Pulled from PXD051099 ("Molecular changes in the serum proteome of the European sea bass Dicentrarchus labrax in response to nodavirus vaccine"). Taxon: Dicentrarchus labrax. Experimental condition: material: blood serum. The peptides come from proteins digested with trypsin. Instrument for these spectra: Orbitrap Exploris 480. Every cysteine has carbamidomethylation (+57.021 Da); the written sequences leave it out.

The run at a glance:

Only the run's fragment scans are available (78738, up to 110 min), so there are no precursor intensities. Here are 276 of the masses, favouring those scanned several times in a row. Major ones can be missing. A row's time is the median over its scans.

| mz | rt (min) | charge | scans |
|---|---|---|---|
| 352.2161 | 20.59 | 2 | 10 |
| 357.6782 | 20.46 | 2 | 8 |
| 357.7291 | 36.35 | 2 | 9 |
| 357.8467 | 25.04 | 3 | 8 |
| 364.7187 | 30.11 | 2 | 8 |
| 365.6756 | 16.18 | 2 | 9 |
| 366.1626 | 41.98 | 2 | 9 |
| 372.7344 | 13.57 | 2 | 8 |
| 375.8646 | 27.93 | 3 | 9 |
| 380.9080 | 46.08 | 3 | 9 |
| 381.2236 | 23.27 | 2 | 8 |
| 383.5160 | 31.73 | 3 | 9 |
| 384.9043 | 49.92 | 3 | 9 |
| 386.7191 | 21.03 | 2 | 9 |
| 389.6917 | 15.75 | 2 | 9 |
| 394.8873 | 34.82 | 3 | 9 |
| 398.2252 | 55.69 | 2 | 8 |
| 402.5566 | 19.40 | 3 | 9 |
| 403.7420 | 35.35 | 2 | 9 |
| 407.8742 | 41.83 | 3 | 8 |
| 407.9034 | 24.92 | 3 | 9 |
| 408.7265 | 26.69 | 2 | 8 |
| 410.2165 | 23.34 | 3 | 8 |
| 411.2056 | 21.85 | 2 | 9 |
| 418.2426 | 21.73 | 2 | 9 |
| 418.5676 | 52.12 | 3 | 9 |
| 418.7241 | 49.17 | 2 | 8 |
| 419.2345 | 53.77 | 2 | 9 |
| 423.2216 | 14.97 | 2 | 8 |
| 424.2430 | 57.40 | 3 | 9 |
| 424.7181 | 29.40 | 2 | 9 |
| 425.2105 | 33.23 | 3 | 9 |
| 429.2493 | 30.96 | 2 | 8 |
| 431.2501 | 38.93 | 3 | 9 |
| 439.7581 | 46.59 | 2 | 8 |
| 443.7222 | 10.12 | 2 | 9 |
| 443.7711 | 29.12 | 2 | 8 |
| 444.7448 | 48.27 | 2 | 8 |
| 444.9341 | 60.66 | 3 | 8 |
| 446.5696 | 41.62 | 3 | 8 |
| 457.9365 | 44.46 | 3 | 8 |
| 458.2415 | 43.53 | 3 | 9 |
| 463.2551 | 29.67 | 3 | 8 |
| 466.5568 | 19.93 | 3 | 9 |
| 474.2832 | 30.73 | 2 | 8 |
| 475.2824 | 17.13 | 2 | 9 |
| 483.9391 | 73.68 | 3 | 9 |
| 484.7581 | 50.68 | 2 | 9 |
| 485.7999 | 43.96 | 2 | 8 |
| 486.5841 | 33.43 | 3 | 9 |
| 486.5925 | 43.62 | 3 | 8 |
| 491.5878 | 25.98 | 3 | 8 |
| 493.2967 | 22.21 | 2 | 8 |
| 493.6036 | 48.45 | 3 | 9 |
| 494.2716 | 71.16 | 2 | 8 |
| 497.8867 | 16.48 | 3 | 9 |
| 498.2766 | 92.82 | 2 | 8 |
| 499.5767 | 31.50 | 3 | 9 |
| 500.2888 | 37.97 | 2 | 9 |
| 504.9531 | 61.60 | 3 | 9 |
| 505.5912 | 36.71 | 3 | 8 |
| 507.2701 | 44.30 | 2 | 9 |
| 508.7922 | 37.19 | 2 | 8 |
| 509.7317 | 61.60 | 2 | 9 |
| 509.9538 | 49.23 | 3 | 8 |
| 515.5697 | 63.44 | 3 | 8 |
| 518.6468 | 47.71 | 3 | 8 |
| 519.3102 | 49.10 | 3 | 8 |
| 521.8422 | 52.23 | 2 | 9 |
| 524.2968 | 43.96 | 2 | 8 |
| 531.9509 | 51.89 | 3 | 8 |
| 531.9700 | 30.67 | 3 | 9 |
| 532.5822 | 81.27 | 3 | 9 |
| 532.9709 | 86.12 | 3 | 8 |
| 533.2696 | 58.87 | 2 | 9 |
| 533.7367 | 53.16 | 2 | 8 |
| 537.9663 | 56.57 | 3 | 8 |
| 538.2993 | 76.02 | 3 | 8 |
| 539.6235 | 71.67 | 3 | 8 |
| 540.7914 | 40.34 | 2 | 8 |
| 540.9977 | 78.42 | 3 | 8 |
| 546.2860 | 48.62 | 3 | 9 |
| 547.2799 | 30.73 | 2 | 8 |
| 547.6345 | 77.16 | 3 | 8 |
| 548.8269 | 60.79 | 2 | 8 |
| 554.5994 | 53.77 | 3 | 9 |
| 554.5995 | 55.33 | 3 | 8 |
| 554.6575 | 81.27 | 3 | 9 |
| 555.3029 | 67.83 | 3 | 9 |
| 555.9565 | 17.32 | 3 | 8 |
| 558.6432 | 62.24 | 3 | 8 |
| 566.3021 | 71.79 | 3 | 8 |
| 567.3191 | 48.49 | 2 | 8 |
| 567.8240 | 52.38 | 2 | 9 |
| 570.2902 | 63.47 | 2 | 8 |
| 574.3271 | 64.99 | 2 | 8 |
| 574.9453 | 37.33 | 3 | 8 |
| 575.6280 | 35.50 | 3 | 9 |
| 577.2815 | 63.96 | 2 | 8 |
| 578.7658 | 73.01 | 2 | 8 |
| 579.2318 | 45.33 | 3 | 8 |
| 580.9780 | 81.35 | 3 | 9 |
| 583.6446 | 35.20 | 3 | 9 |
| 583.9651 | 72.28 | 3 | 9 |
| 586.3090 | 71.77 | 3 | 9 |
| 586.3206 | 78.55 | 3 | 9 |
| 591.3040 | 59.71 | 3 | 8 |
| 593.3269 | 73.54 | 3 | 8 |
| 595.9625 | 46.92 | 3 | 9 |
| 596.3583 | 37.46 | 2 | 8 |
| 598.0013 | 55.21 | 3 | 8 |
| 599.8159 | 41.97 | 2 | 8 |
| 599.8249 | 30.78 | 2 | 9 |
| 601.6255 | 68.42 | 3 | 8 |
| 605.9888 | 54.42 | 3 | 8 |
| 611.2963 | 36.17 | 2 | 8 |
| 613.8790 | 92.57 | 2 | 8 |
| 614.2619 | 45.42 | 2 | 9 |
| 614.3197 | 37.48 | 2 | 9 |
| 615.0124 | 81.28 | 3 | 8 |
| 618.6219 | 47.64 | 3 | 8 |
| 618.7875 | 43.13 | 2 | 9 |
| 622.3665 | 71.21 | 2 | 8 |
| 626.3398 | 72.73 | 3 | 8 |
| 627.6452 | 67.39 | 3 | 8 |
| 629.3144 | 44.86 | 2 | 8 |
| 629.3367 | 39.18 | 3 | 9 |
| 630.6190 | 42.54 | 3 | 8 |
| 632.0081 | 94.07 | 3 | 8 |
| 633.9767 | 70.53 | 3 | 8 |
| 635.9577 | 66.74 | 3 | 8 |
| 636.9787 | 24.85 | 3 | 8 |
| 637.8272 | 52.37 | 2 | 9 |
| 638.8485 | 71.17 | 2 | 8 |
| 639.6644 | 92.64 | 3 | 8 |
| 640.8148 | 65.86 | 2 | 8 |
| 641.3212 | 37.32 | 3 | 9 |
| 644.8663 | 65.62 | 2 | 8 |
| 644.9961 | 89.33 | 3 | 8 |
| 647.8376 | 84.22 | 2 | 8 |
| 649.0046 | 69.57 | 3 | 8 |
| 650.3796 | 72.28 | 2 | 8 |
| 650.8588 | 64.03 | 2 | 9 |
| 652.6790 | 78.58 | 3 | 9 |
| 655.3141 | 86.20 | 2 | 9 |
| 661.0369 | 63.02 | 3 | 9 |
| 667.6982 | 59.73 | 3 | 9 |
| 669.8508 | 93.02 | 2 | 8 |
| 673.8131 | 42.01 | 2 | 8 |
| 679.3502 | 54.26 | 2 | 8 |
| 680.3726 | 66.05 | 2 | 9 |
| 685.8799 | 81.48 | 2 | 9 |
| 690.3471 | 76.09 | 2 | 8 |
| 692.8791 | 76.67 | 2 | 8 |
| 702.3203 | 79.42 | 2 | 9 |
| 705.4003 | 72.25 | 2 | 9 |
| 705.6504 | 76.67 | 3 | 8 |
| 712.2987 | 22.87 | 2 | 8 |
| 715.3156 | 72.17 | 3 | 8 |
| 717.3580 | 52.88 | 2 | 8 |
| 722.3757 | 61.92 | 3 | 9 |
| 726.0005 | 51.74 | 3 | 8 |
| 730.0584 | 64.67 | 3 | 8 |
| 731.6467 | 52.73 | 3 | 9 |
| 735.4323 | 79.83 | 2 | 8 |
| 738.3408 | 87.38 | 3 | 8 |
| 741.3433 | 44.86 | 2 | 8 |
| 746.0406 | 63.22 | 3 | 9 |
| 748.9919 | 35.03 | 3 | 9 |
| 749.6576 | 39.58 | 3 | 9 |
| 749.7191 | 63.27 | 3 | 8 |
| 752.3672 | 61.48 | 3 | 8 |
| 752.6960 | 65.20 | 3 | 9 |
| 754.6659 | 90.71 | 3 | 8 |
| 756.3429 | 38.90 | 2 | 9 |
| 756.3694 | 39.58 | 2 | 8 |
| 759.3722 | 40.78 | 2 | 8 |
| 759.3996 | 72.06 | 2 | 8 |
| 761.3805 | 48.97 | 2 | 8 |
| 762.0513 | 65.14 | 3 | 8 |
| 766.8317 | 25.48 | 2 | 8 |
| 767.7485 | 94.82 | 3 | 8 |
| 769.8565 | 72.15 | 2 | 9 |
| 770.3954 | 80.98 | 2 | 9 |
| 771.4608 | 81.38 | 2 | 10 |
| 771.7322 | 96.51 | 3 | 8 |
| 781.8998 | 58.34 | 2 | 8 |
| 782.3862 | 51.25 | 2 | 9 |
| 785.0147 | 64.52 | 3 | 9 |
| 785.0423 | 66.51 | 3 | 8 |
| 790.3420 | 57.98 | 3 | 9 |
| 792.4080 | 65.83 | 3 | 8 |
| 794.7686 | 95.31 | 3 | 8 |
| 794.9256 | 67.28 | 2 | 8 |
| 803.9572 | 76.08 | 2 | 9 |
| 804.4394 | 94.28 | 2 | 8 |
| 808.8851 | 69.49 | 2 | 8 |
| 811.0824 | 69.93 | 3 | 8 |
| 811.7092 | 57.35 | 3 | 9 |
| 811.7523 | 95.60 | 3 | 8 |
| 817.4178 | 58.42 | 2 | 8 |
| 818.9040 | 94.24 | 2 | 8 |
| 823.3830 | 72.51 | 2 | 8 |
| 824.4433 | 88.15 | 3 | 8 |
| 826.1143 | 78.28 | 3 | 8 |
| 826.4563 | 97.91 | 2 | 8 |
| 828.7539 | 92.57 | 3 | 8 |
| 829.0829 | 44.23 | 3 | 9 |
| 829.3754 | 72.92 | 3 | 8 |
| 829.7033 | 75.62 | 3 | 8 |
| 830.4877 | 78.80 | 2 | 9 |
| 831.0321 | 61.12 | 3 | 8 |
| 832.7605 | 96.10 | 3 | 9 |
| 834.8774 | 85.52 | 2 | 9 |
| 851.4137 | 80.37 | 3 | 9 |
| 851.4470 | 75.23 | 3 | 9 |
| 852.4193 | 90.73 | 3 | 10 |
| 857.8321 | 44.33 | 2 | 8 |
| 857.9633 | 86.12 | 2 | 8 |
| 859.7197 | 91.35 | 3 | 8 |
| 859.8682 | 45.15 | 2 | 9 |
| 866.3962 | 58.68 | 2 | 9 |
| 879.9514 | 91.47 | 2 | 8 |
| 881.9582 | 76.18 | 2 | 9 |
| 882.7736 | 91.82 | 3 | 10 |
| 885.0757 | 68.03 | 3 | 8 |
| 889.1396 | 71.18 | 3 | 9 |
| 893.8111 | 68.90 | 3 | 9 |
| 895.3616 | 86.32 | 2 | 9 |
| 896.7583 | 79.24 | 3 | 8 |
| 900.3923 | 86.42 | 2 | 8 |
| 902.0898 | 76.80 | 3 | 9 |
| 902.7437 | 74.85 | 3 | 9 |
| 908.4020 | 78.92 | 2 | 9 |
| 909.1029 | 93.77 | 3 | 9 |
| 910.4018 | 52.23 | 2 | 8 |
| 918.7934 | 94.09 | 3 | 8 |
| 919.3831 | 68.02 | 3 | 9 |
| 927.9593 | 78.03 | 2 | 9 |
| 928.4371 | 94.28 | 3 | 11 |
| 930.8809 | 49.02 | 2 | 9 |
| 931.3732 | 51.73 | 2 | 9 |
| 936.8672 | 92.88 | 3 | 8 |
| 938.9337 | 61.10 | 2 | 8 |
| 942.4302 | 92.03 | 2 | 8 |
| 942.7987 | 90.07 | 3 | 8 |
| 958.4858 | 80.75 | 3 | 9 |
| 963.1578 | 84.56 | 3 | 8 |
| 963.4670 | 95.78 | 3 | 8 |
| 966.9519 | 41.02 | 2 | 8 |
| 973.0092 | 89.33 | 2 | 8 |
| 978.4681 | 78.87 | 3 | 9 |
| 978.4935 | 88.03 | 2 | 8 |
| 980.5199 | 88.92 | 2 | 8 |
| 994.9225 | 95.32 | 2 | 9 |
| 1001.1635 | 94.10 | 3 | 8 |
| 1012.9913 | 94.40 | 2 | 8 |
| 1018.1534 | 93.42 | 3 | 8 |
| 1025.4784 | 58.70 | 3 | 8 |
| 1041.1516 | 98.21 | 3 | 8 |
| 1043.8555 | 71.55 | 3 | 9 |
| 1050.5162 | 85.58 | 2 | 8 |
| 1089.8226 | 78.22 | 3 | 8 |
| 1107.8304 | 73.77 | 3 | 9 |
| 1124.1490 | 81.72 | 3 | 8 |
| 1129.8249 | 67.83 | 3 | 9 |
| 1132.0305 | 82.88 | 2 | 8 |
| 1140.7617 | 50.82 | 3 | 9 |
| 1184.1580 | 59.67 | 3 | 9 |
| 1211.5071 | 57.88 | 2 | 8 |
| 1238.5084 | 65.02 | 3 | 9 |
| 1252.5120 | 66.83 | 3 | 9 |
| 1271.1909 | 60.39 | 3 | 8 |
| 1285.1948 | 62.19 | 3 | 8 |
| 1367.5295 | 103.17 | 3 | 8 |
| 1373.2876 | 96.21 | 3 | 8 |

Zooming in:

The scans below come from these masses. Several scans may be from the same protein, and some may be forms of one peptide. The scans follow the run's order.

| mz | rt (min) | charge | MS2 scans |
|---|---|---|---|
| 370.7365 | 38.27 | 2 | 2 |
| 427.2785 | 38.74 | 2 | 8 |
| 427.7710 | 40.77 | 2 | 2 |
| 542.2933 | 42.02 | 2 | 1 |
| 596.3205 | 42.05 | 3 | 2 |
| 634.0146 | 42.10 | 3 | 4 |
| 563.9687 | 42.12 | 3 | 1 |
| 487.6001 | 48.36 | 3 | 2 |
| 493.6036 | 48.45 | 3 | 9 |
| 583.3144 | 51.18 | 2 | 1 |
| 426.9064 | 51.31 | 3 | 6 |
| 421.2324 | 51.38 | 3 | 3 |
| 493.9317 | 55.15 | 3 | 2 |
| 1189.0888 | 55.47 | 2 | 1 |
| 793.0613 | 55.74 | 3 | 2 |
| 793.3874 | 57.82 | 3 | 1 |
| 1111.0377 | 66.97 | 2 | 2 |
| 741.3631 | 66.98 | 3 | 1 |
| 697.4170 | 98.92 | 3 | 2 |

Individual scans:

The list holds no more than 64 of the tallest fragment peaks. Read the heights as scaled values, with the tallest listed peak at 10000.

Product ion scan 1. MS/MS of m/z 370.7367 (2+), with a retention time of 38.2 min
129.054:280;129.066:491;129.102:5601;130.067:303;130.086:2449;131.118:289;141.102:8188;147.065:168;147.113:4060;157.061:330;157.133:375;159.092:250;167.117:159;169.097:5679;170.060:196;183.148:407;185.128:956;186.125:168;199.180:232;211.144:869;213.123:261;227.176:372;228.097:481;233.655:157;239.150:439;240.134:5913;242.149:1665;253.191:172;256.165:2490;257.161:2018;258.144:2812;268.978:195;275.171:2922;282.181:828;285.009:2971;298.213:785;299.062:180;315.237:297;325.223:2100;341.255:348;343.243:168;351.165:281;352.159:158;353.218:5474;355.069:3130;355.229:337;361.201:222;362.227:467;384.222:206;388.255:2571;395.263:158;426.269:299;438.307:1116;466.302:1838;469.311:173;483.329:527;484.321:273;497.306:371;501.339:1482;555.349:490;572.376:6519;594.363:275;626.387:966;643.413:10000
First choice: PAALLQK [firm]
From: LRRCT domain-containing protein (LOC127367924, A0A8C4H426)
Peaks accounted for:
- 129.10: y1-H2O+
- 130.09: y1-NH3+
- 141.10: a2+
- 147.11: y1+
- 157.13: AL-CO internal
- 169.10: b2+
- 185.13: AL internal
- 199.18: LL-CO internal
- 227.18: LL internal
- 240.13: b3+
- 242.15: LQ internal
- 256.17: AAL internal
- 257.16: y2-H2O+
- 258.14: y2-NH3+
- 275.17: y2+
- 298.21: ALL internal
- 325.22: a4+
- 353.22: b4+
- 362.23: parent-NH3++
- 388.26: y3+
- 426.27: ALLQ internal
- 438.31: a5+
- 466.30: b5+
- 483.33: y4-H2O+
- 501.34: y4+
- 555.35: y5-NH3+
- 572.38: y5+
- 594.36: b6+
- 626.39: y6-NH3+
- 643.41: y6+

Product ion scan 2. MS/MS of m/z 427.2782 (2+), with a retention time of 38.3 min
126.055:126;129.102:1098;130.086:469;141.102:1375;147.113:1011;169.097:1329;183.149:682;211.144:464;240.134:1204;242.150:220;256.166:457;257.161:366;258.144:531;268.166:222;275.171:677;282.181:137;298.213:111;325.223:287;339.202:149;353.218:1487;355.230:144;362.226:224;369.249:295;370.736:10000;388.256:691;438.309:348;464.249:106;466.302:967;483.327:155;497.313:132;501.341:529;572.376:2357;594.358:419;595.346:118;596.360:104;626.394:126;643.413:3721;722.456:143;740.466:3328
Against scan 1, this peptide measures about 113.08 Da heavier. Shared peaks include that scan's y1+, y2+, y3+, y4+, y5+ and y6+. Shifted by that mass: that scan's b2+ to 282.18 (b3+ here), b3+ to 353.22 (b4+ here), b4+ to 466.30 (b5+ here).
First choice: IPAALLQK [firm]
From: LRRCT domain-containing protein (LOC127367924, A0A8C4H426)
Peaks accounted for:
- 129.10: y1-H2O+
- 130.09: y1-NH3+
- 141.10: PA-CO internal
- 147.11: y1+
- 169.10: PA internal
- 183.15: a2+
- 211.14: b2+
- 240.13: PAA internal
- 242.15: LQ internal
- 256.17: AAL internal
- 257.16: y2-H2O+
- 258.14: y2-NH3+
- 275.17: y2+
- 282.18: b3+
- 298.21: ALL internal
- 325.22: a4+
- 353.22: b4+
- 362.23: y7-NH3++
- 369.25: AALL internal
- 370.74: y7++
- 388.26: y3+
- 438.31: a5+
- 466.30: b5+
- 483.33: y4-H2O+
- 501.34: y4+
- 572.38: y5+
- 594.36: PAALLQ internal
- 643.41: y6+
- 740.47: y7+

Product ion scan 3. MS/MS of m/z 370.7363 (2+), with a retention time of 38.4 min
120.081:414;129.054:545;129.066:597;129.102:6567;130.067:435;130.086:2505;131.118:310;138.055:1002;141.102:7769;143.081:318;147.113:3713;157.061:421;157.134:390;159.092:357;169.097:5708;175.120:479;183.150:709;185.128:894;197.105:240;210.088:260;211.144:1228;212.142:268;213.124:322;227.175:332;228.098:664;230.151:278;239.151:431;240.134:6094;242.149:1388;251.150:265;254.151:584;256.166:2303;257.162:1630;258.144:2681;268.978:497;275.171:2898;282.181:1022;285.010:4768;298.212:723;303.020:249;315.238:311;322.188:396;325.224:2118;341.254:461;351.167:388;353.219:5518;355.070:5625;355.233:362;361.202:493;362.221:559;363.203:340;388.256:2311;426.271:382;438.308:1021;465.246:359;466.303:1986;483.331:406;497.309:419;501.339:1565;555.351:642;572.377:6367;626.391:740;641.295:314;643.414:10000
Same precursor as scan 1 and at about the same time. The peaks in common include scan 1's b4+, b5+, y1+, y2+, y3+, y4+, y5+ and y6+.
First choice: PAALLQK [firm]
From: LRRCT domain-containing protein (LOC127367924, A0A8C4H426)
Peaks accounted for:
- 129.10: y1-H2O+
- 130.09: y1-NH3+
- 141.10: a2+
- 143.08: AA internal
- 147.11: y1+
- 157.13: AL-CO internal
- 169.10: b2+
- 185.13: AL internal
- 212.14: a3+
- 227.18: LL internal
- 240.13: b3+
- 242.15: LQ internal
- 256.17: AAL internal
- 257.16: y2-H2O+
- 258.14: y2-NH3+
- 275.17: y2+
- 298.21: ALL internal
- 325.22: a4+
- 353.22: b4+
- 355.23: LLQ internal
- 362.22: parent-NH3++
- 388.26: y3+
- 426.27: ALLQ internal
- 438.31: a5+
- 466.30: b5+
- 483.33: y4-H2O+
- 501.34: y4+
- 555.35: y5-NH3+
- 572.38: y5+
- 626.39: y6-NH3+
- 643.41: y6+

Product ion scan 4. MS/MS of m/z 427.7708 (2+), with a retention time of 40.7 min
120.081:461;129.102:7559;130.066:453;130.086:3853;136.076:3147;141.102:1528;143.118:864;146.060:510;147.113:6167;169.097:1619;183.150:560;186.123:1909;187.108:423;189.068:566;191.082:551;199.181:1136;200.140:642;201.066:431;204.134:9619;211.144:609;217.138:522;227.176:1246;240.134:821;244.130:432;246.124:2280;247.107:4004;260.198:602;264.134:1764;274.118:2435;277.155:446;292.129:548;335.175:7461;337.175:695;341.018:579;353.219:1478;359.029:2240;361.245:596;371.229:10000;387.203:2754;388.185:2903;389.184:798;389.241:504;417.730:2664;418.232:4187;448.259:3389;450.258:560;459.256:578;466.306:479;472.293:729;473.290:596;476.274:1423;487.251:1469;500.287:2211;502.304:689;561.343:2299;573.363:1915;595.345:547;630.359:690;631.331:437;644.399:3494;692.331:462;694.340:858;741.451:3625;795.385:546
Relative to scan 2, this peptide measures about 0.99 Da heavier. Shared peaks include that scan's b2+, b4+, b5+ and y1+. Shifted by that mass, divided by the ion's charge: that scan's y3+ to 389.24, y5+ to 573.36, y6+ to 644.40, y7+ to 741.45, y7++ to 371.23.
First choice: IPAALLQ[Deamidated]K [good]
From: LRRCT domain-containing protein (LOC127367924, A0A8C4H426)
Peaks accounted for:
- 129.10: y1-H2O+
- 130.09: y1-NH3+
- 147.11: y1+
- 183.15: a2+
- 211.14: b2+
- 240.13: PAA internal
- 353.22: b4+
- 371.23: y7++
- 389.24: y3+
- 466.31: b5+
- 573.36: y5+
- 595.35: PAALLQ[Deamidated] internal
- 644.40: y6+
- 741.45: y7+

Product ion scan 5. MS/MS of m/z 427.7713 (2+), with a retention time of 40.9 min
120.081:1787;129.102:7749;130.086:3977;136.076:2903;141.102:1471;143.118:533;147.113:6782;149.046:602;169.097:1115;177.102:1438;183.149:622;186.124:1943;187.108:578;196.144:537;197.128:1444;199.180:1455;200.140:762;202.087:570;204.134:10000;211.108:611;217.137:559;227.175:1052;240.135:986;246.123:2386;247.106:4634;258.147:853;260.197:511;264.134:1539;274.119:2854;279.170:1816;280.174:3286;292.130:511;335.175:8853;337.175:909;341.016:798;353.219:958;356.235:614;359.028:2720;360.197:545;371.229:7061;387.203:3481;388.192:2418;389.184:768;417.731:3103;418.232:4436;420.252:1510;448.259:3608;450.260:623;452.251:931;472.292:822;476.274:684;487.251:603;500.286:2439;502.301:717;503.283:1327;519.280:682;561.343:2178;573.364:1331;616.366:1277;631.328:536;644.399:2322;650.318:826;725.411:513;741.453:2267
Same precursor as scan 4 and at about the same time. The peaks in common include scan 4's b4+, y1+, y5+, y6+, y7+ and y7++.
First choice: IPAALLQ[Deamidated]K [good]
From: LRRCT domain-containing protein (LOC127367924, A0A8C4H426)
Peaks accounted for:
- 129.10: y1-H2O+
- 130.09: y1-NH3+
- 147.11: y1+
- 183.15: a2+
- 258.15: y2-H2O+
- 353.22: b4+
- 371.23: y7++
- 573.36: y5+
- 644.40: y6+
- 741.45: y7+

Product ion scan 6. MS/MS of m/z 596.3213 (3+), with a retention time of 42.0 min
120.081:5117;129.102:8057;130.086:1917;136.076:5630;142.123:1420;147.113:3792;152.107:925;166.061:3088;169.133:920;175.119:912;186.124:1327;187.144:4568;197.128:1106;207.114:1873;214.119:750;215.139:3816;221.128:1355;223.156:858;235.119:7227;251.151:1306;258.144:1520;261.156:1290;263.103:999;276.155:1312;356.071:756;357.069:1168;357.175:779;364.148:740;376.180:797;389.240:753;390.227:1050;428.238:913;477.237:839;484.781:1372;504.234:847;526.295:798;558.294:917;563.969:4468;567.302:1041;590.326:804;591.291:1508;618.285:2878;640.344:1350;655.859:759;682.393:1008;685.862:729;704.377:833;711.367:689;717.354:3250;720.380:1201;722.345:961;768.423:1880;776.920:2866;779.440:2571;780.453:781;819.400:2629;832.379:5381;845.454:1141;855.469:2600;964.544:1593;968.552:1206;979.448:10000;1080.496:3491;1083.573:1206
First choice: PHLENLDLSKNHLEK [firm]
From: LRRCT domain-containing protein (LOC127367924, A0A8C4H426)
Peaks accounted for:
- 129.10: y1-H2O+
- 130.09: y1-NH3+
- 147.11: y1+
- 235.12: b2+
- 258.14: y2-H2O+
- 276.16: y2+
- 357.18: LEN internal
- 389.24: y3+
- 428.24: y7++
- 484.78: y8++
- 526.30: y4+
- 563.97: y14+++
- 591.29: b5+
- 640.34: y5+
- 655.86: y11++
- 704.38: b6+
- 711.37: y12-H2O++
- 720.38: y12++
- 776.92: y13++
- 819.40: b7+
- 845.45: y14++
- 855.47: y7+
- 968.55: y8+
- 1083.57: y9+

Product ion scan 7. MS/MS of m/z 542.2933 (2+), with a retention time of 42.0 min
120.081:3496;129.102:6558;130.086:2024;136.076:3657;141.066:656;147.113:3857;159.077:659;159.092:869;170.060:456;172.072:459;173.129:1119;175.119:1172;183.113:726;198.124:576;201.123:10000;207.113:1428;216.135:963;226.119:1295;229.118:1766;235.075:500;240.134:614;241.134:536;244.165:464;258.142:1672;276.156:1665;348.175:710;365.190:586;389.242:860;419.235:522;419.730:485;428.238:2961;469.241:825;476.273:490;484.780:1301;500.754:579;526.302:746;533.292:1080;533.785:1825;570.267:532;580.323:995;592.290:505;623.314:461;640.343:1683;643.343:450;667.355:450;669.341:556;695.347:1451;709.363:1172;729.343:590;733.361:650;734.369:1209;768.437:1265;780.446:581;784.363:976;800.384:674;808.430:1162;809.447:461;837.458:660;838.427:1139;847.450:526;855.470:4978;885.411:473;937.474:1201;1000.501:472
Against scan 6, the neutral mass is about 703.37 Da lighter. The peaks in common include scan 6's y1+, y2+, y3+, y4+, y5+, y7+, y7++ and y8++.
First choice: DLSKNHLEK [firm]
From: LRRCT domain-containing protein (LOC127367924, A0A8C4H426)
Peaks accounted for:
- 129.10: y1-H2O+
- 130.09: y1-NH3+
- 147.11: y1+
- 198.12: SK-H2O internal
- 201.12: a2+
- 216.14: SK internal
- 229.12: b2+
- 258.14: y2-H2O+
- 276.16: y2+
- 348.18: b6++
- 389.24: y3+
- 419.24: y7-H2O++
- 428.24: y7++
- 469.24: b8++
- 484.78: y8++
- 526.30: y4+
- 533.29: parent-H2O++
- 533.79: parent-NH3++
- 623.31: y5-NH3+
- 640.34: y5+
- 667.36: a6+
- 695.35: b6+
- 768.44: y6+
- 808.43: b7+
- 837.46: y7-H2O+
- 855.47: y7+
- 937.47: b8+

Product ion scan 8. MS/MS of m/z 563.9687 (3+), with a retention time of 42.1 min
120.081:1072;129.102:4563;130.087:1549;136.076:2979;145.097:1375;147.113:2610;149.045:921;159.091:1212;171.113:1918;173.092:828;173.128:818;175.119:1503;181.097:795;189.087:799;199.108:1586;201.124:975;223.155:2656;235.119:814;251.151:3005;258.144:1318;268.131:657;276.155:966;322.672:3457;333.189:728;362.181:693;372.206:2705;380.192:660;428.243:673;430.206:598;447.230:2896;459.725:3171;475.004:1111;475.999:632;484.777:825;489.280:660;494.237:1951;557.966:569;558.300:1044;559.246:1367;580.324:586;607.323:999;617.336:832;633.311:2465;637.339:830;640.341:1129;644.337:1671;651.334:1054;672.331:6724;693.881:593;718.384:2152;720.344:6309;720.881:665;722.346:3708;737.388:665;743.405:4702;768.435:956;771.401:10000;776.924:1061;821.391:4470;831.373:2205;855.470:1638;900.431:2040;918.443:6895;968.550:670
Compared with scan 6, this peptide measures about 97.06 Da lighter. Recurring here: scan 6's y1+, y2+, y5+, y7+, y7++, y8+, y8++ and y13++. Shifted by that mass: scan 6's b5+ to 494.24 (b4+ here), b6+ to 607.32 (b5+ here), b7+ to 722.35 (b6+ here).
First choice: HLENLDLSKNHLEK [firm]
From: LRRCT domain-containing protein (LOC127367924, A0A8C4H426)
Peaks accounted for:
- 129.10: y1-H2O+
- 130.09: y1-NH3+
- 147.11: y1+
- 223.16: a2+
- 251.15: b2+
- 258.14: y2-H2O+
- 276.16: y2+
- 362.18: b3-H2O+
- 380.19: b3+
- 428.24: y7++
- 484.78: y8++
- 494.24: b4+
- 557.97: parent-H2O+++
- 558.30: parent-NH3+++
- 607.32: b5+
- 640.34: y5+
- 651.33: b11++
- 722.35: b6+
- 768.44: y6+
- 776.92: y13++
- 855.47: y7+
- 968.55: y8+

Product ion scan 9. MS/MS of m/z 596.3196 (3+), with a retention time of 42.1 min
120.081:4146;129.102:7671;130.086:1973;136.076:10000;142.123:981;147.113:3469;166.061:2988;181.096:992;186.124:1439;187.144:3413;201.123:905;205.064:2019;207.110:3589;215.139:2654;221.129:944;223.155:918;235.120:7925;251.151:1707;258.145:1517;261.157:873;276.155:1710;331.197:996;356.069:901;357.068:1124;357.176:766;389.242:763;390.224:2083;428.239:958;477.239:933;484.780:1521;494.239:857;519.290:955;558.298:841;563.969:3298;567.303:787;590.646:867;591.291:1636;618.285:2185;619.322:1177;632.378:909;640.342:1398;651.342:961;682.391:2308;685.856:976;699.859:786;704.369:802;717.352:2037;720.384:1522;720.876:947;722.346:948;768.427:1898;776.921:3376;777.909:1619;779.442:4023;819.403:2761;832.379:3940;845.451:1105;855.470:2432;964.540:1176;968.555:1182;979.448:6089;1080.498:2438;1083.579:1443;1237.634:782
The same precursor as scan 6 and at about the same time. The peaks in common include that scan's y7++, y8+, y8++, y9+, y12++, y13++, y14++ and y14+++.
First choice: PHLENLDLSKNHLEK [firm]
From: LRRCT domain-containing protein (LOC127367924, A0A8C4H426)
Peaks accounted for:
- 129.10: y1-H2O+
- 130.09: y1-NH3+
- 147.11: y1+
- 235.12: b2+
- 258.15: y2-H2O+
- 276.16: y2+
- 357.18: LEN internal
- 389.24: y3+
- 428.24: y7++
- 484.78: y8++
- 494.24: HLEN internal
- 563.97: y14+++
- 590.65: parent-NH3+++
- 591.29: b5+
- 640.34: y5+
- 699.86: b12++
- 704.37: b6+
- 720.38: y12++
- 776.92: y13++
- 819.40: b7+
- 845.45: y14++
- 855.47: y7+
- 968.56: y8+
- 1083.58: y9+

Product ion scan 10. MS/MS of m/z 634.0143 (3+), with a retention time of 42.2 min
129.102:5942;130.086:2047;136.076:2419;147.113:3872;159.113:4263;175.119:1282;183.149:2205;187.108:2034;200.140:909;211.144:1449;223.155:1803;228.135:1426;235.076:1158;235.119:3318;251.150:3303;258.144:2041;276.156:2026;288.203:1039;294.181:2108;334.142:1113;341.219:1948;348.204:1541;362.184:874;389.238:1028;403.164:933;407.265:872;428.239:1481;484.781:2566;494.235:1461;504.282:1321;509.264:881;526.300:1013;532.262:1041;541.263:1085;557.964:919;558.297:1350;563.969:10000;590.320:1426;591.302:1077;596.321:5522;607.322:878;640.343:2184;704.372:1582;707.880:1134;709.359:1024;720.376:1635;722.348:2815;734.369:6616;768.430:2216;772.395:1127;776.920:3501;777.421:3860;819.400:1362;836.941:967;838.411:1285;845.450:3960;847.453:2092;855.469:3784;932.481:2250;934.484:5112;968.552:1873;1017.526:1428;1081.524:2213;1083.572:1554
Against scan 6, this peptide measures about 113.08 Da heavier. Shared peaks include scan 6's y7++, y8+, y8++, y9+, y12++, y13++, y14++ and y14+++. Shifted by that mass: scan 6's b2+ to 348.20 (b3+ here), b5+ to 704.37 (b6+ here), b7+ to 932.48 (b8+ here).
First choice: LPHLENLDLSKNHLEK [firm]
From: LRRCT domain-containing protein (LOC127367924, A0A8C4H426)
Peaks accounted for:
- 129.10: y1-H2O+
- 130.09: y1-NH3+
- 147.11: y1+
- 183.15: a2+
- 211.14: b2+
- 258.14: y2-H2O+
- 276.16: y2+
- 348.20: b3+
- 389.24: y3+
- 428.24: y7++
- 484.78: y8++
- 494.24: HLEN internal
- 509.26: y4-NH3+
- 526.30: y4+
- 558.30: b10-NH3++
- 563.97: y14+++
- 590.32: b5+
- 596.32: y15+++
- 640.34: y5+
- 704.37: b6+
- 720.38: y12++
- 768.43: y6+
- 776.92: y13++
- 777.42: y13++ 13C
- 836.94: y14-NH3++
- 845.45: y14++
- 855.47: y7+
- 932.48: b8+
- 968.55: y8+
- 1083.57: y9+
Further peaks fit a co-eluting peptide: SVM[Oxidation]SLTESELR, charge 2, m/z 634.31; its peaks: y1+ 175.12, b2+ 187.11, y2+ 288.20, b3+ 334.14, y6+ 734.37, y7+ 847.45, y8+ 934.48, y9+ 1081.52

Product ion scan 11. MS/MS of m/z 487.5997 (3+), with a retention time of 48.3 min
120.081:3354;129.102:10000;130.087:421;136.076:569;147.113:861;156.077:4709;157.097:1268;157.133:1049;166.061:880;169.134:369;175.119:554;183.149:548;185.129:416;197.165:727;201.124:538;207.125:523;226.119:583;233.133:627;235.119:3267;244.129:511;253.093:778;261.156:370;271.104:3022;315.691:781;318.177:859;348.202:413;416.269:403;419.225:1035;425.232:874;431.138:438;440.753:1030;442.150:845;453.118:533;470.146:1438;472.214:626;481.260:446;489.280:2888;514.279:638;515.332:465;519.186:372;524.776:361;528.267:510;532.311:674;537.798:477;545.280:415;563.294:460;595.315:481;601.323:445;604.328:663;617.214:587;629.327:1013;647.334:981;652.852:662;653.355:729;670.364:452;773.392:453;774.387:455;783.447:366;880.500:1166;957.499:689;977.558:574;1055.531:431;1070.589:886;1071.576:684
First choice: GVPHLNT[Dehydrated]LDLTGNK [fair]; GVPHLNTLD[Dehydrated]LTGNK [speculative]
From: LRRCT domain-containing protein (LOC127367924, A0A8C4H426)
Peaks accounted for (best match):
- 129.10: a2+
- 130.09: y1-NH3+
- 147.11: y1+
- 157.10: b2+
- 244.13: y2-NH3+
- 261.16: y2+
- 318.18: y3+
- 348.20: PHL internal
- 419.23: y4+
- 532.31: y5+
- 545.28: PHLNT[Dehydrated] internal
- 595.32: y11-H2O++
- 604.33: y11++
- 629.33: y6-H2O+
- 647.33: y6+
- 652.85: y12++
- 653.36: y12++ 13C
- 957.50: y9+
- 1070.59: y10+

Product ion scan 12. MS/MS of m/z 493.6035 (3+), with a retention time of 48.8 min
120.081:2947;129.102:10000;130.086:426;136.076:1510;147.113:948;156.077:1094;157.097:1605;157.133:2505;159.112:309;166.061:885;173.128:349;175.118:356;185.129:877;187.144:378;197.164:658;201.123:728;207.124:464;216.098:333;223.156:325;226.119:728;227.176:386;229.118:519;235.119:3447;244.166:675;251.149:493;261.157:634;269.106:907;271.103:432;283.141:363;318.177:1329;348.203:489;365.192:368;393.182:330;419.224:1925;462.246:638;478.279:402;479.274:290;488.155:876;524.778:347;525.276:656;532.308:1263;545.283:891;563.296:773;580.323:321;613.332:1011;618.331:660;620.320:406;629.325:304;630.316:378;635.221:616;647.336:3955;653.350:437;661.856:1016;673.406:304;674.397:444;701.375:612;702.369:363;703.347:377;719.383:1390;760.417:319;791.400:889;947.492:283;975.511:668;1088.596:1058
First choice: GVPHLNTLDLTGNK [firm]
From: LRRCT domain-containing protein (LOC127367924, A0A8C4H426)
Peaks accounted for:
- 129.10: a2+
- 130.09: y1-NH3+
- 147.11: y1+
- 157.10: b2+
- 201.12: LD-CO internal
- 207.12: PH-CO internal
- 216.10: NT internal
- 223.16: HL-CO internal
- 229.12: LD internal
- 235.12: PH internal
- 251.15: HL internal
- 261.16: y2+
- 318.18: y3+
- 348.20: PHL internal
- 365.19: HLN internal
- 419.22: y4+
- 462.25: PHLN internal
- 532.31: y5+
- 563.30: PHLNT internal
- 613.33: y11++
- 618.33: b6+
- 629.33: y6-H2O+
- 647.34: y6+
- 653.35: y12-NH3++
- 661.86: y12++
- 701.38: b7-H2O+
- 719.38: b7+
- 760.42: y7+
- 947.49: b9+
- 975.51: y9+
- 1088.60: y10+

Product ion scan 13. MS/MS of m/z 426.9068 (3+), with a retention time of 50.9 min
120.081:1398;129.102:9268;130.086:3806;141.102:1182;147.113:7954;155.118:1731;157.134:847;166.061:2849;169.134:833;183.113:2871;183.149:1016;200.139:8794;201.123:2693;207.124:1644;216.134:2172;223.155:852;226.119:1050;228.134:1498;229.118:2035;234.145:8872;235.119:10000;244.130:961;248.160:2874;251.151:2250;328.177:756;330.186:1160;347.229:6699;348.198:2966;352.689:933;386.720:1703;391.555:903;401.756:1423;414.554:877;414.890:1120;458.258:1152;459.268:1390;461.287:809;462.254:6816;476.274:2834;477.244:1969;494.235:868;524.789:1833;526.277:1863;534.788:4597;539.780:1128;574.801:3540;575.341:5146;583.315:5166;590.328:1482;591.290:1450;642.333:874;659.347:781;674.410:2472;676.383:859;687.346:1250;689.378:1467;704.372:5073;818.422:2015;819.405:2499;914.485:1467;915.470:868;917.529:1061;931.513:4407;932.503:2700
Against scan 10, the neutral mass is about 621.32 Da lighter. Shared peaks include that scan's b5+, b6+ and y1+. Shifted by that mass, divided by the ion's charge: scan 10's y7+ to 234.15 (y2+ here), y8+ to 347.23 (y3+ here), y9+ to 462.25 (y4+ here), y14++ to 534.79 (y9++ here).
First choice: LPHLENLDLSK [firm]
From: LRRCT domain-containing protein (LOC127367924, A0A8C4H426)
Peaks accounted for:
- 129.10: y1-H2O+
- 130.09: y1-NH3+
- 147.11: y1+
- 183.11: LS-H2O internal
- 183.15: a2+
- 200.14: NL-CO internal
- 201.12: LS internal
- 207.12: PH-CO internal
- 216.13: y2-H2O+
- 223.16: HL-CO internal
- 228.13: NL internal
- 229.12: LD internal
- 234.15: y2+
- 235.12: PH internal
- 251.15: HL internal
- 347.23: y3+
- 352.69: b6++
- 461.29: b4+
- 462.25: y4+
- 477.24: PHLE internal
- 494.24: HLEN internal
- 526.28: y9-NH3++
- 534.79: y9++
- 574.80: y10-NH3++
- 575.34: y5+
- 583.32: y10++
- 590.33: b5+
- 591.29: PHLEN internal
- 676.38: a6+
- 687.35: b6-NH3+
- 689.38: y6+
- 704.37: b6+
- 818.42: y7+
- 931.51: y8+

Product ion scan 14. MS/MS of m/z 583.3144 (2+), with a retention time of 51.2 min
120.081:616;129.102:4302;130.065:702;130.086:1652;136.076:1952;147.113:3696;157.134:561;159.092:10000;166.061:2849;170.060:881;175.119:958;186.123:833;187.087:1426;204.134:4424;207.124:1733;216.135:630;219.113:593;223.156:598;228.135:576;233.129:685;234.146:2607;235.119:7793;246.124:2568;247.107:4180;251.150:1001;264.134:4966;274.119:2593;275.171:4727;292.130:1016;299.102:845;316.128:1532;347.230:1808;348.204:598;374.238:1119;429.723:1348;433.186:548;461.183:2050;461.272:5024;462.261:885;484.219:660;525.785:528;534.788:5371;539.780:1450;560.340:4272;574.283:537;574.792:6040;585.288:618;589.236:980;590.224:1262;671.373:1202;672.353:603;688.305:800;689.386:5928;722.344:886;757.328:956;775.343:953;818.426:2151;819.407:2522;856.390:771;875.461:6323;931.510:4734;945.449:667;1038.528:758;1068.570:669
Compared with scan 13, the neutral mass is about 113.08 Da lighter. Shared peaks include scan 13's y1+, y2+, y3+, y4+, y6+, y7+, y8+ and y9++. Shifted by that mass: that scan's b4+ to 348.20 (b3+ here).
First choice: PHLENLDLSK [firm]
From: LRRCT domain-containing protein (LOC127367924, A0A8C4H426)
Peaks accounted for:
- 129.10: y1-H2O+
- 130.09: y1-NH3+
- 147.11: y1+
- 207.12: a2+
- 216.14: y2-H2O+
- 234.15: y2+
- 235.12: b2+
- 347.23: y3+
- 348.20: b3+
- 462.26: y4+
- 525.79: y9-H2O++
- 534.79: y9++
- 671.37: y6-H2O+
- 672.35: y6-NH3+
- 689.39: y6+
- 818.43: y7+
- 819.41: b7+
- 931.51: y8+
- 1068.57: y9+

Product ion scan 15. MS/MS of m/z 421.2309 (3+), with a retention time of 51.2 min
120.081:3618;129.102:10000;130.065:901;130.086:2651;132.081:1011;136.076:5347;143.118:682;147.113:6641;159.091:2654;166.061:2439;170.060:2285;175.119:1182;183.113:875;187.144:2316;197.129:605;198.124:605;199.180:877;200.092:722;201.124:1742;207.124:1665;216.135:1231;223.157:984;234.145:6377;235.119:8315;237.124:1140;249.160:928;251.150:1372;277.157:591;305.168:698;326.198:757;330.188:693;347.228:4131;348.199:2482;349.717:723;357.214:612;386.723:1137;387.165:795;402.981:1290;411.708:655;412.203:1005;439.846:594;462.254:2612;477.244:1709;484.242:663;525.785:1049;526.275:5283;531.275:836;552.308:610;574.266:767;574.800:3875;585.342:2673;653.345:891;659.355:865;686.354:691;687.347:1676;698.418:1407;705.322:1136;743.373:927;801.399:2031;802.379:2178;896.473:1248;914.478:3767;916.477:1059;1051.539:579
Compared with scan 13, this peptide measures about 17.03 Da lighter. Recurring here: that scan's y1+, y2+, y3+ and y4+. Shifted by that mass, divided by the ion's charge: that scan's b6+ to 687.35, y7+ to 801.40, y8+ to 914.48, y9++ to 526.28, y10++ to 574.80.
First choice: LPHLEN[Ammonia-loss]LDLSK [fair]
From: LRRCT domain-containing protein (LOC127367924, A0A8C4H426), if the peptide is right
Peaks accounted for:
- 129.10: y1-H2O+
- 130.09: y1-NH3+
- 147.11: y1+
- 216.14: y2-H2O+
- 234.15: y2+
- 330.19: b3-H2O+
- 347.23: y3+
- 348.20: b3+
- 462.25: y4+
- 477.24: PHLE internal
- 526.28: y9++
- 574.80: y10++
- 687.35: b6+
- 801.40: y7+
- 896.47: y8-H2O+
- 914.48: y8+
- 1051.54: y9+

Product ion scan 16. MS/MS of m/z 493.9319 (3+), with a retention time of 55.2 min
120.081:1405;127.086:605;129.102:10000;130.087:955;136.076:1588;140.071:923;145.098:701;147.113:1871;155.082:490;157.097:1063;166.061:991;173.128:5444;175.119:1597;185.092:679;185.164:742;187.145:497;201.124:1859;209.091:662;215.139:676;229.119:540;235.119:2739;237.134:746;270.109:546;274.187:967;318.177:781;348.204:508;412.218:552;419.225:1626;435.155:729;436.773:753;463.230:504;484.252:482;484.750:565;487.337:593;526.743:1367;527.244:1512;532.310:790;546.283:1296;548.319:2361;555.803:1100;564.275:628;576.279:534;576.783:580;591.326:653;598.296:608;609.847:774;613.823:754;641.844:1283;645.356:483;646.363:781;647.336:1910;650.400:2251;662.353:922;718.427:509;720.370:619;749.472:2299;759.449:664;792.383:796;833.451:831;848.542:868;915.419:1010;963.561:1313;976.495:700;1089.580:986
Compared with scan 12, the neutral mass is about 0.99 Da heavier. The peaks in common include that scan's b2+, y1+, y3+, y4+, y5+ and y6+. Shifted by that mass, divided by the ion's charge: scan 12's b7+ to 720.37, y9+ to 976.50, y10+ to 1089.58, y11++ to 613.82, y12++ to 662.35.
First choice: GVPHLN[Deamidated]TLDLTGNK [firm]
From: LRRCT domain-containing protein (LOC127367924, A0A8C4H426)
Peaks accounted for:
- 129.10: a2+
- 130.09: y1-NH3+
- 147.11: y1+
- 157.10: b2+
- 318.18: y3+
- 348.20: PHL internal
- 419.23: y4+
- 463.23: PHLN[Deamidated] internal
- 532.31: y5+
- 564.28: PHLN[Deamidated]T internal
- 613.82: y11++
- 647.34: y6+
- 662.35: y12++
- 720.37: b7+
- 833.45: b8+
- 976.50: y9+
- 1089.58: y10+

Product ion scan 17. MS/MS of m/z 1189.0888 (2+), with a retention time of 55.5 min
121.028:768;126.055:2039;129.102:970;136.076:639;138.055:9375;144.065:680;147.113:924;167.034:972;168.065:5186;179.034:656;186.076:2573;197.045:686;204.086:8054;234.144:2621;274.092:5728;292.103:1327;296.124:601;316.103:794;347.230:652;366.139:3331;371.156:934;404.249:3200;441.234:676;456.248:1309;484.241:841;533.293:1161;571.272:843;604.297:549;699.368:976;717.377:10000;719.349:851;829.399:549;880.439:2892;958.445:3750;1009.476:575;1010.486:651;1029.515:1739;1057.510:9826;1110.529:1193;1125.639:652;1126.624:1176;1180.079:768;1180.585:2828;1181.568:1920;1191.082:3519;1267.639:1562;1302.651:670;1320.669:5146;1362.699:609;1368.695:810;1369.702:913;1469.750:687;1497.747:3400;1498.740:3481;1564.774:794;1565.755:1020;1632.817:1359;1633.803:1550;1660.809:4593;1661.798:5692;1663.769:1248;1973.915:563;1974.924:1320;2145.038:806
First choice: RAEVVCNEVPLTEYPSEGLSK [firm]
From: LRRCT domain-containing protein (LOC127367924, A0A8C4H426)
Peaks accounted for:
- 129.10: y1-H2O+
- 136.08: Y immonium
- 147.11: y1+
- 234.14: y2+
- 347.23: y3+
- 371.16: PSEG internal
- 404.25: y4+
- 441.23: PLTE internal
- 484.24: PSEGL internal
- 533.29: y5+
- 571.27: PSEGLS internal
- 604.30: PLTEY internal
- 699.37: y7-H2O+
- 717.38: y7+
- 829.40: b7+
- 880.44: y8+
- 958.45: b8+
- 1009.48: y9+
- 1010.49: y9+ 13C
- 1029.52: a9+
- 1057.51: b9+
- 1110.53: y10+
- 1180.08: parent-H2O++
- 1180.59: parent-NH3++
- 1267.64: b11+
- 1302.65: y12-H2O+
- 1320.67: y12+
- 1368.70: b12+
- 1369.70: b12+ 13C
- 1469.75: a13+
- 1497.75: b13+
- 1498.74: b13+ 13C
- 1660.81: b14+
- 1973.92: b17+
- 1974.92: b17+ 13C

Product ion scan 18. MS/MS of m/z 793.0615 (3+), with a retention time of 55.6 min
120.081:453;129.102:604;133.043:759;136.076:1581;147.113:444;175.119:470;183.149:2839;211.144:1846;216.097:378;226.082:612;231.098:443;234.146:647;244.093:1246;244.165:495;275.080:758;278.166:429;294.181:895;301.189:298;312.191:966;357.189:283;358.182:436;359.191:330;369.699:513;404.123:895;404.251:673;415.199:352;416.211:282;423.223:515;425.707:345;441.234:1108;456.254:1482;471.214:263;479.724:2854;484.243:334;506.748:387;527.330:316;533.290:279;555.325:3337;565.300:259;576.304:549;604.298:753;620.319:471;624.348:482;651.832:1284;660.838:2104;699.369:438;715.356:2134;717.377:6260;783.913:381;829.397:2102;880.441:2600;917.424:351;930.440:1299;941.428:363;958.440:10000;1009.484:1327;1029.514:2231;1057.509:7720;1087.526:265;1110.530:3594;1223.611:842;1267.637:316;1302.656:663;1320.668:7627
The same neutral mass as scan 17, at another charge and at about the same time. Recurring here: that scan's y2+, y4+, y5+, y7+, y8+, y9+, y10+ and y12+.
First choice: RAEVVCNEVPLTEYPSEGLSK [firm]
From: LRRCT domain-containing protein (LOC127367924, A0A8C4H426)
Peaks accounted for:
- 129.10: y1-H2O+
- 133.04: C(cam) immonium
- 136.08: Y immonium
- 147.11: y1+
- 183.15: PL-CO internal
- 211.14: PL internal
- 216.10: NE-CO internal
- 226.08: NE-H2O internal
- 231.10: TE internal
- 234.15: y2+
- 244.09: NE internal
- 275.08: CN internal
- 278.17: b5++
- 294.18: PLT-H2O internal
- 312.19: PLT internal
- 357.19: b3+
- 358.18: b6++
- 359.19: y7++
- 404.12: CNE internal
- 404.25: y4+
- 415.20: b7++
- 441.23: PLTE internal
- 456.25: b4+
- 471.21: b8-NH3++
- 479.72: b8++
- 484.24: PSEGL internal
- 527.33: a5+
- 533.29: y5+
- 555.33: b5+
- 604.30: PLTEY internal
- 620.32: y6+
- 651.83: y12-H2O++
- 660.84: y12++
- 699.37: y7-H2O+
- 715.36: b6+
- 717.38: y7+
- 829.40: b7+
- 880.44: y8+
- 930.44: a8+
- 958.44: b8+
- 1009.48: y9+
- 1029.51: a9+
- 1057.51: b9+
- 1110.53: y10+
- 1223.61: y11+
- 1267.64: b11+
- 1302.66: y12-H2O+
- 1320.67: y12+

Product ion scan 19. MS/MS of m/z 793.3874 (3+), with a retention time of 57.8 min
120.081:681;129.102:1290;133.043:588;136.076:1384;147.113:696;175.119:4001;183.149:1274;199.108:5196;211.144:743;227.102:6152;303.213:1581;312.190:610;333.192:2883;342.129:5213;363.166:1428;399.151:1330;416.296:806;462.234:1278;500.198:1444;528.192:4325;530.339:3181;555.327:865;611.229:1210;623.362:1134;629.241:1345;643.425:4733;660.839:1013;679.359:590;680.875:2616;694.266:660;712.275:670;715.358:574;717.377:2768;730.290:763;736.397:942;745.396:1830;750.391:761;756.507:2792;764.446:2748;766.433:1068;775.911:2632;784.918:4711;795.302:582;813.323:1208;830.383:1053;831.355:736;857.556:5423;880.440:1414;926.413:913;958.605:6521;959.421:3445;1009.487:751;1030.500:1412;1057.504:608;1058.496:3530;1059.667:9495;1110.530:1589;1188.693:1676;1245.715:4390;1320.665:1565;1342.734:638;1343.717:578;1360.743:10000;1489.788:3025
Relative to scan 17, the neutral mass is about 0.98 Da heavier. The peaks in common include scan 17's y1+, y7+, y8+, y9+, y10+ and y12+. Shifted by that mass: that scan's b7+ to 830.38, b8+ to 959.42, b9+ to 1058.50.
First choice: RAEVVCN[Deamidated]EVPLTEYPSEGLSK [good]
From: LRRCT domain-containing protein (LOC127367924, A0A8C4H426)
Peaks accounted for:
- 129.10: y1-H2O+
- 133.04: C(cam) immonium
- 136.08: Y immonium
- 147.11: y1+
- 555.33: b5+
- 660.84: y12++
- 715.36: b6+
- 717.38: y7+
- 830.38: b7+
- 880.44: y8+
- 959.42: b8+
- 1009.49: y9+
- 1030.50: a9+
- 1058.50: b9+
- 1110.53: y10+
- 1320.67: y12+

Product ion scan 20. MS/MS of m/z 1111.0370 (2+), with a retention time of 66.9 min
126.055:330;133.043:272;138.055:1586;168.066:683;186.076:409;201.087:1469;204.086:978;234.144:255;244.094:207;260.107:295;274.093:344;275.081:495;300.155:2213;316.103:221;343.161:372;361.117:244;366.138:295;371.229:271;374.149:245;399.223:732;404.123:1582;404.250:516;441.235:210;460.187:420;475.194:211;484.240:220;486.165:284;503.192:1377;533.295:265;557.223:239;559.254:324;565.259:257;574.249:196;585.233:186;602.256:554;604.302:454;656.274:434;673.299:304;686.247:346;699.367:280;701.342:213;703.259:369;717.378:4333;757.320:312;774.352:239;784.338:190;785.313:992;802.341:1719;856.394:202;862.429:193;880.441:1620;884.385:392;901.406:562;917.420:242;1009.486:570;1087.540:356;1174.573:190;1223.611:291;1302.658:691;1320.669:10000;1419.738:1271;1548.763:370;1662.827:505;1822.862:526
Against scan 18, the neutral mass is about 156.10 Da lighter. Shared peaks include scan 18's y2+, y4+, y5+, y7+, y8+, y9+, y11+ and y12+. Shifted by that mass: that scan's b3+ to 201.09 (b2+ here), b4+ to 300.16 (b3+ here), b5+ to 399.22 (b4+ here), b6+ to 559.25 (b5+ here), b7+ to 673.30 (b6+ here).
First choice: AEVVCNEVPLTEYPSEGLSK [firm]
From: LRRCT domain-containing protein (LOC127367924, A0A8C4H426)
Peaks accounted for:
- 133.04: C(cam) immonium
- 201.09: b2+
- 234.14: y2+
- 244.09: NE internal
- 260.11: VC internal
- 275.08: CN internal
- 300.16: b3+
- 343.16: NEV internal
- 371.23: a4+
- 374.15: VCN internal
- 399.22: b4+
- 404.12: CNE internal
- 404.25: y4+
- 441.24: PLTE internal
- 484.24: PSEGL internal
- 503.19: VCNE internal
- 533.30: y5+
- 559.25: b5+
- 604.30: PLTEY internal
- 656.27: b6-NH3+
- 673.30: b6+
- 699.37: y7-H2O+
- 717.38: y7+
- 784.34: b7-H2O+
- 785.31: b7-NH3+
- 802.34: b7+
- 862.43: y8-H2O+
- 880.44: y8+
- 884.39: b8-NH3+
- 901.41: b8+
- 1009.49: y9+
- 1223.61: y11+
- 1302.66: y12-H2O+
- 1320.67: y12+
- 1419.74: y13+
- 1548.76: y14+
- 1662.83: y15+
- 1822.86: y16+

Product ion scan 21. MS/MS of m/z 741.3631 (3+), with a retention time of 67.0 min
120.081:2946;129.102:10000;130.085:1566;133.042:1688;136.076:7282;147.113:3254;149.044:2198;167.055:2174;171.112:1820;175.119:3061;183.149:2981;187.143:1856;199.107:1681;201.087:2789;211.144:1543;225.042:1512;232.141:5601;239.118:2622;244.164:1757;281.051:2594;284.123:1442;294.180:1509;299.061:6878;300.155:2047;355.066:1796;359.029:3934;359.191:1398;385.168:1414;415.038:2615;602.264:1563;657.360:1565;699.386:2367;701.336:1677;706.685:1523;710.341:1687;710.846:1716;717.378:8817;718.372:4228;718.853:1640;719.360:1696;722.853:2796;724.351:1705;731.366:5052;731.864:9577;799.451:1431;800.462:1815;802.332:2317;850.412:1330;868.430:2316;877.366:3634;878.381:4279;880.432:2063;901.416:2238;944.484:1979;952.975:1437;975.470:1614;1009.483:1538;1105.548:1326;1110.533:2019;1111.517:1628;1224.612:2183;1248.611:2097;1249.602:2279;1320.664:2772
First choice: AEVVCNEVPLTEYPSEGLSK at M+1 [good]
From: LRRCT domain-containing protein (LOC127367924, A0A8C4H426)
Peaks accounted for:
- 129.10: y1-H2O+
- 130.09: y1-NH3+
- 133.04: C(cam) immonium
- 136.08: Y immonium
- 147.11: y1+
- 201.09: b2+
- 300.16: b3+
- 359.19: y7++
- 717.38: y7+
- 802.33: b7+
- 880.43: y8+
- 901.42: b8+
- 1009.48: y9+
- 1110.53: y10+
- 1320.66: y12+

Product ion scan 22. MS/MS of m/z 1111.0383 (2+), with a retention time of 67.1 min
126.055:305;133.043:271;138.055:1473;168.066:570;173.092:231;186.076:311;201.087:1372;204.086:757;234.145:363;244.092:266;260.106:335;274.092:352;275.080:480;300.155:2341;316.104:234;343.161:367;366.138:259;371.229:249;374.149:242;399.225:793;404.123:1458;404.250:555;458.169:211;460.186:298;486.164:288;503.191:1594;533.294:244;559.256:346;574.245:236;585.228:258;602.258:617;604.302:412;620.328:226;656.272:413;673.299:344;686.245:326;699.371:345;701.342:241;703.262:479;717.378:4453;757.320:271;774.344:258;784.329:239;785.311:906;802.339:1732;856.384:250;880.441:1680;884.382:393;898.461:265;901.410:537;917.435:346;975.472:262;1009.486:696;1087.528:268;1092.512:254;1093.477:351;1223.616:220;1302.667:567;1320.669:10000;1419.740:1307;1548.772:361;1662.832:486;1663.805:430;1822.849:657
Same precursor as scan 20 and at about the same time. The peaks in common include scan 20's y8+, y9+, y11+, y12+, y13+, y14+, y15+ and y16+.
First choice: AEVVCNEVPLTEYPSEGLSK [firm]
From: LRRCT domain-containing protein (LOC127367924, A0A8C4H426)
Peaks accounted for:
- 133.04: C(cam) immonium
- 173.09: a2+
- 201.09: b2+
- 234.15: y2+
- 244.09: NE internal
- 260.11: VC internal
- 275.08: CN internal
- 300.16: b3+
- 343.16: NEV internal
- 371.23: a4+
- 374.15: VCN internal
- 399.23: b4+
- 404.12: CNE internal
- 404.25: y4+
- 503.19: VCNE internal
- 533.29: y5+
- 559.26: b5+
- 604.30: PLTEY internal
- 620.33: y6+
- 656.27: b6-NH3+
- 673.30: b6+
- 699.37: y7-H2O+
- 717.38: y7+
- 774.34: a7+
- 784.33: b7-H2O+
- 785.31: b7-NH3+
- 802.34: b7+
- 880.44: y8+
- 884.38: b8-NH3+
- 901.41: b8+
- 1009.49: y9+
- 1092.51: y10-H2O+
- 1223.62: y11+
- 1302.67: y12-H2O+
- 1320.67: y12+
- 1419.74: y13+
- 1548.77: y14+
- 1662.83: y15+
- 1822.85: y16+

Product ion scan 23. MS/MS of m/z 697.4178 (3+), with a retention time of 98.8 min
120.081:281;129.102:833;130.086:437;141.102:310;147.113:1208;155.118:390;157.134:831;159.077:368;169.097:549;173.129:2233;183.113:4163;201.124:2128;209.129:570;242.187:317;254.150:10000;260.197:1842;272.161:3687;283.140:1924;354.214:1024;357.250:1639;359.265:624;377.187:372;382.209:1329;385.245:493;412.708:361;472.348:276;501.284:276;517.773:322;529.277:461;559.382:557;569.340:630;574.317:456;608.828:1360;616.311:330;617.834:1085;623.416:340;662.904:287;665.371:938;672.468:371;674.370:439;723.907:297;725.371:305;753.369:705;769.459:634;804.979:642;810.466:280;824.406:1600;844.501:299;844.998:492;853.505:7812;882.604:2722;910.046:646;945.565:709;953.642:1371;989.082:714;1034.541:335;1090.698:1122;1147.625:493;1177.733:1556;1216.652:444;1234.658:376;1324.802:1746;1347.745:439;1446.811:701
First choice: LSALPANVFSHAPLLSLVLK [firm]
From: LRRCT domain-containing protein (LOC127367924, A0A8C4H426)
Peaks accounted for:
- 120.08: F immonium
- 129.10: y1-H2O+
- 130.09: y1-NH3+
- 141.10: PA-CO internal
- 147.11: y1+
- 159.08: SA internal
- 169.10: PA internal
- 173.13: a2+
- 183.11: b2-H2O+
- 201.12: b2+
- 242.19: y2-H2O+
- 254.15: b3-H2O+
- 260.20: y2+
- 272.16: b3+
- 283.14: PAN internal
- 357.25: a4+
- 359.27: y3+
- 382.21: PANV internal
- 385.25: b4+
- 472.35: y4+
- 529.28: PANVF internal
- 559.38: y5+
- 616.31: PANVFS internal
- 623.42: PLLSLV internal
- 662.90: y12++
- 672.47: y6+
- 769.46: y14++
- 804.98: y15++
- 844.50: y16-H2O++
- 845.00: y16-NH3++
- 853.51: y16++
- 882.60: y8+
- 910.05: y17++
- 945.57: y18++
- 953.64: y9+
- 989.08: y19++
- 1090.70: y10+
- 1177.73: y11+
- 1324.80: y12+

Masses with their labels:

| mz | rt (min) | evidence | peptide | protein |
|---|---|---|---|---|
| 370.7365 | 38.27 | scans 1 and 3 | PAALLQK | LRRCT domain-containing protein (A0A8C4H426) |
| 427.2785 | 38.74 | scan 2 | IPAALLQK | LRRCT domain-containing protein (A0A8C4H426) |
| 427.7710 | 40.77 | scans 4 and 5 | IPAALLQ[Deamidated]K | LRRCT domain-containing protein (A0A8C4H426) |
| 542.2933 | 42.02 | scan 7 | DLSKNHLEK | LRRCT domain-containing protein (A0A8C4H426) |
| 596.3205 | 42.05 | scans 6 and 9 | PHLENLDLSKNHLEK | LRRCT domain-containing protein (A0A8C4H426) |
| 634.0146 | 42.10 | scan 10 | LPHLENLDLSKNHLEK | LRRCT domain-containing protein (A0A8C4H426) |
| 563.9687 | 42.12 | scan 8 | HLENLDLSKNHLEK | LRRCT domain-containing protein (A0A8C4H426) |
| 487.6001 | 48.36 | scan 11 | GVPHLNT[Dehydrated]LDLTGNK (site uncertain) | LRRCT domain-containing protein (A0A8C4H426) |
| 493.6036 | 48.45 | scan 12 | GVPHLNTLDLTGNK | LRRCT domain-containing protein (A0A8C4H426) |
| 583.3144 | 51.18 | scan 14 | PHLENLDLSK | LRRCT domain-containing protein (A0A8C4H426) |
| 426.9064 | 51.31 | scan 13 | LPHLENLDLSK | LRRCT domain-containing protein (A0A8C4H426) |
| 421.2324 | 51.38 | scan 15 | LPHLEN[Ammonia-loss]LDLSK (uncertain) | LRRCT domain-containing protein (A0A8C4H426), if the peptide is right |
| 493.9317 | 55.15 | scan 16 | GVPHLN[Deamidated]TLDLTGNK | LRRCT domain-containing protein (A0A8C4H426) |
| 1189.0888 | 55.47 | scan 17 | RAEVVCNEVPLTEYPSEGLSK | LRRCT domain-containing protein (A0A8C4H426) |
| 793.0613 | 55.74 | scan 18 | RAEVVCNEVPLTEYPSEGLSK | LRRCT domain-containing protein (A0A8C4H426) |
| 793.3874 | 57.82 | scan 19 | RAEVVCN[Deamidated]EVPLTEYPSEGLSK | LRRCT domain-containing protein (A0A8C4H426) |
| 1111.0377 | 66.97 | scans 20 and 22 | AEVVCNEVPLTEYPSEGLSK | LRRCT domain-containing protein (A0A8C4H426) |
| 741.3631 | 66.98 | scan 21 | AEVVCNEVPLTEYPSEGLSK at M+1 | LRRCT domain-containing protein (A0A8C4H426) |
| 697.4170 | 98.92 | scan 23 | LSALPANVFSHAPLLSLVLK | LRRCT domain-containing protein (A0A8C4H426) |

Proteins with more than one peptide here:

- Scans 1, 2, 3, 4, 5, 6, 7, 8, 9, 10, 11, 12, 13, 14, 16, 17, 18, 19, 20, 21, 22 and 23: 12 peptides of LRRCT domain-containing protein (LOC127367924, A0A8C4H426). These scans cover residues 32-52, 98-131 and 162-185 of its 332 residues. Scan 15 may belong here too.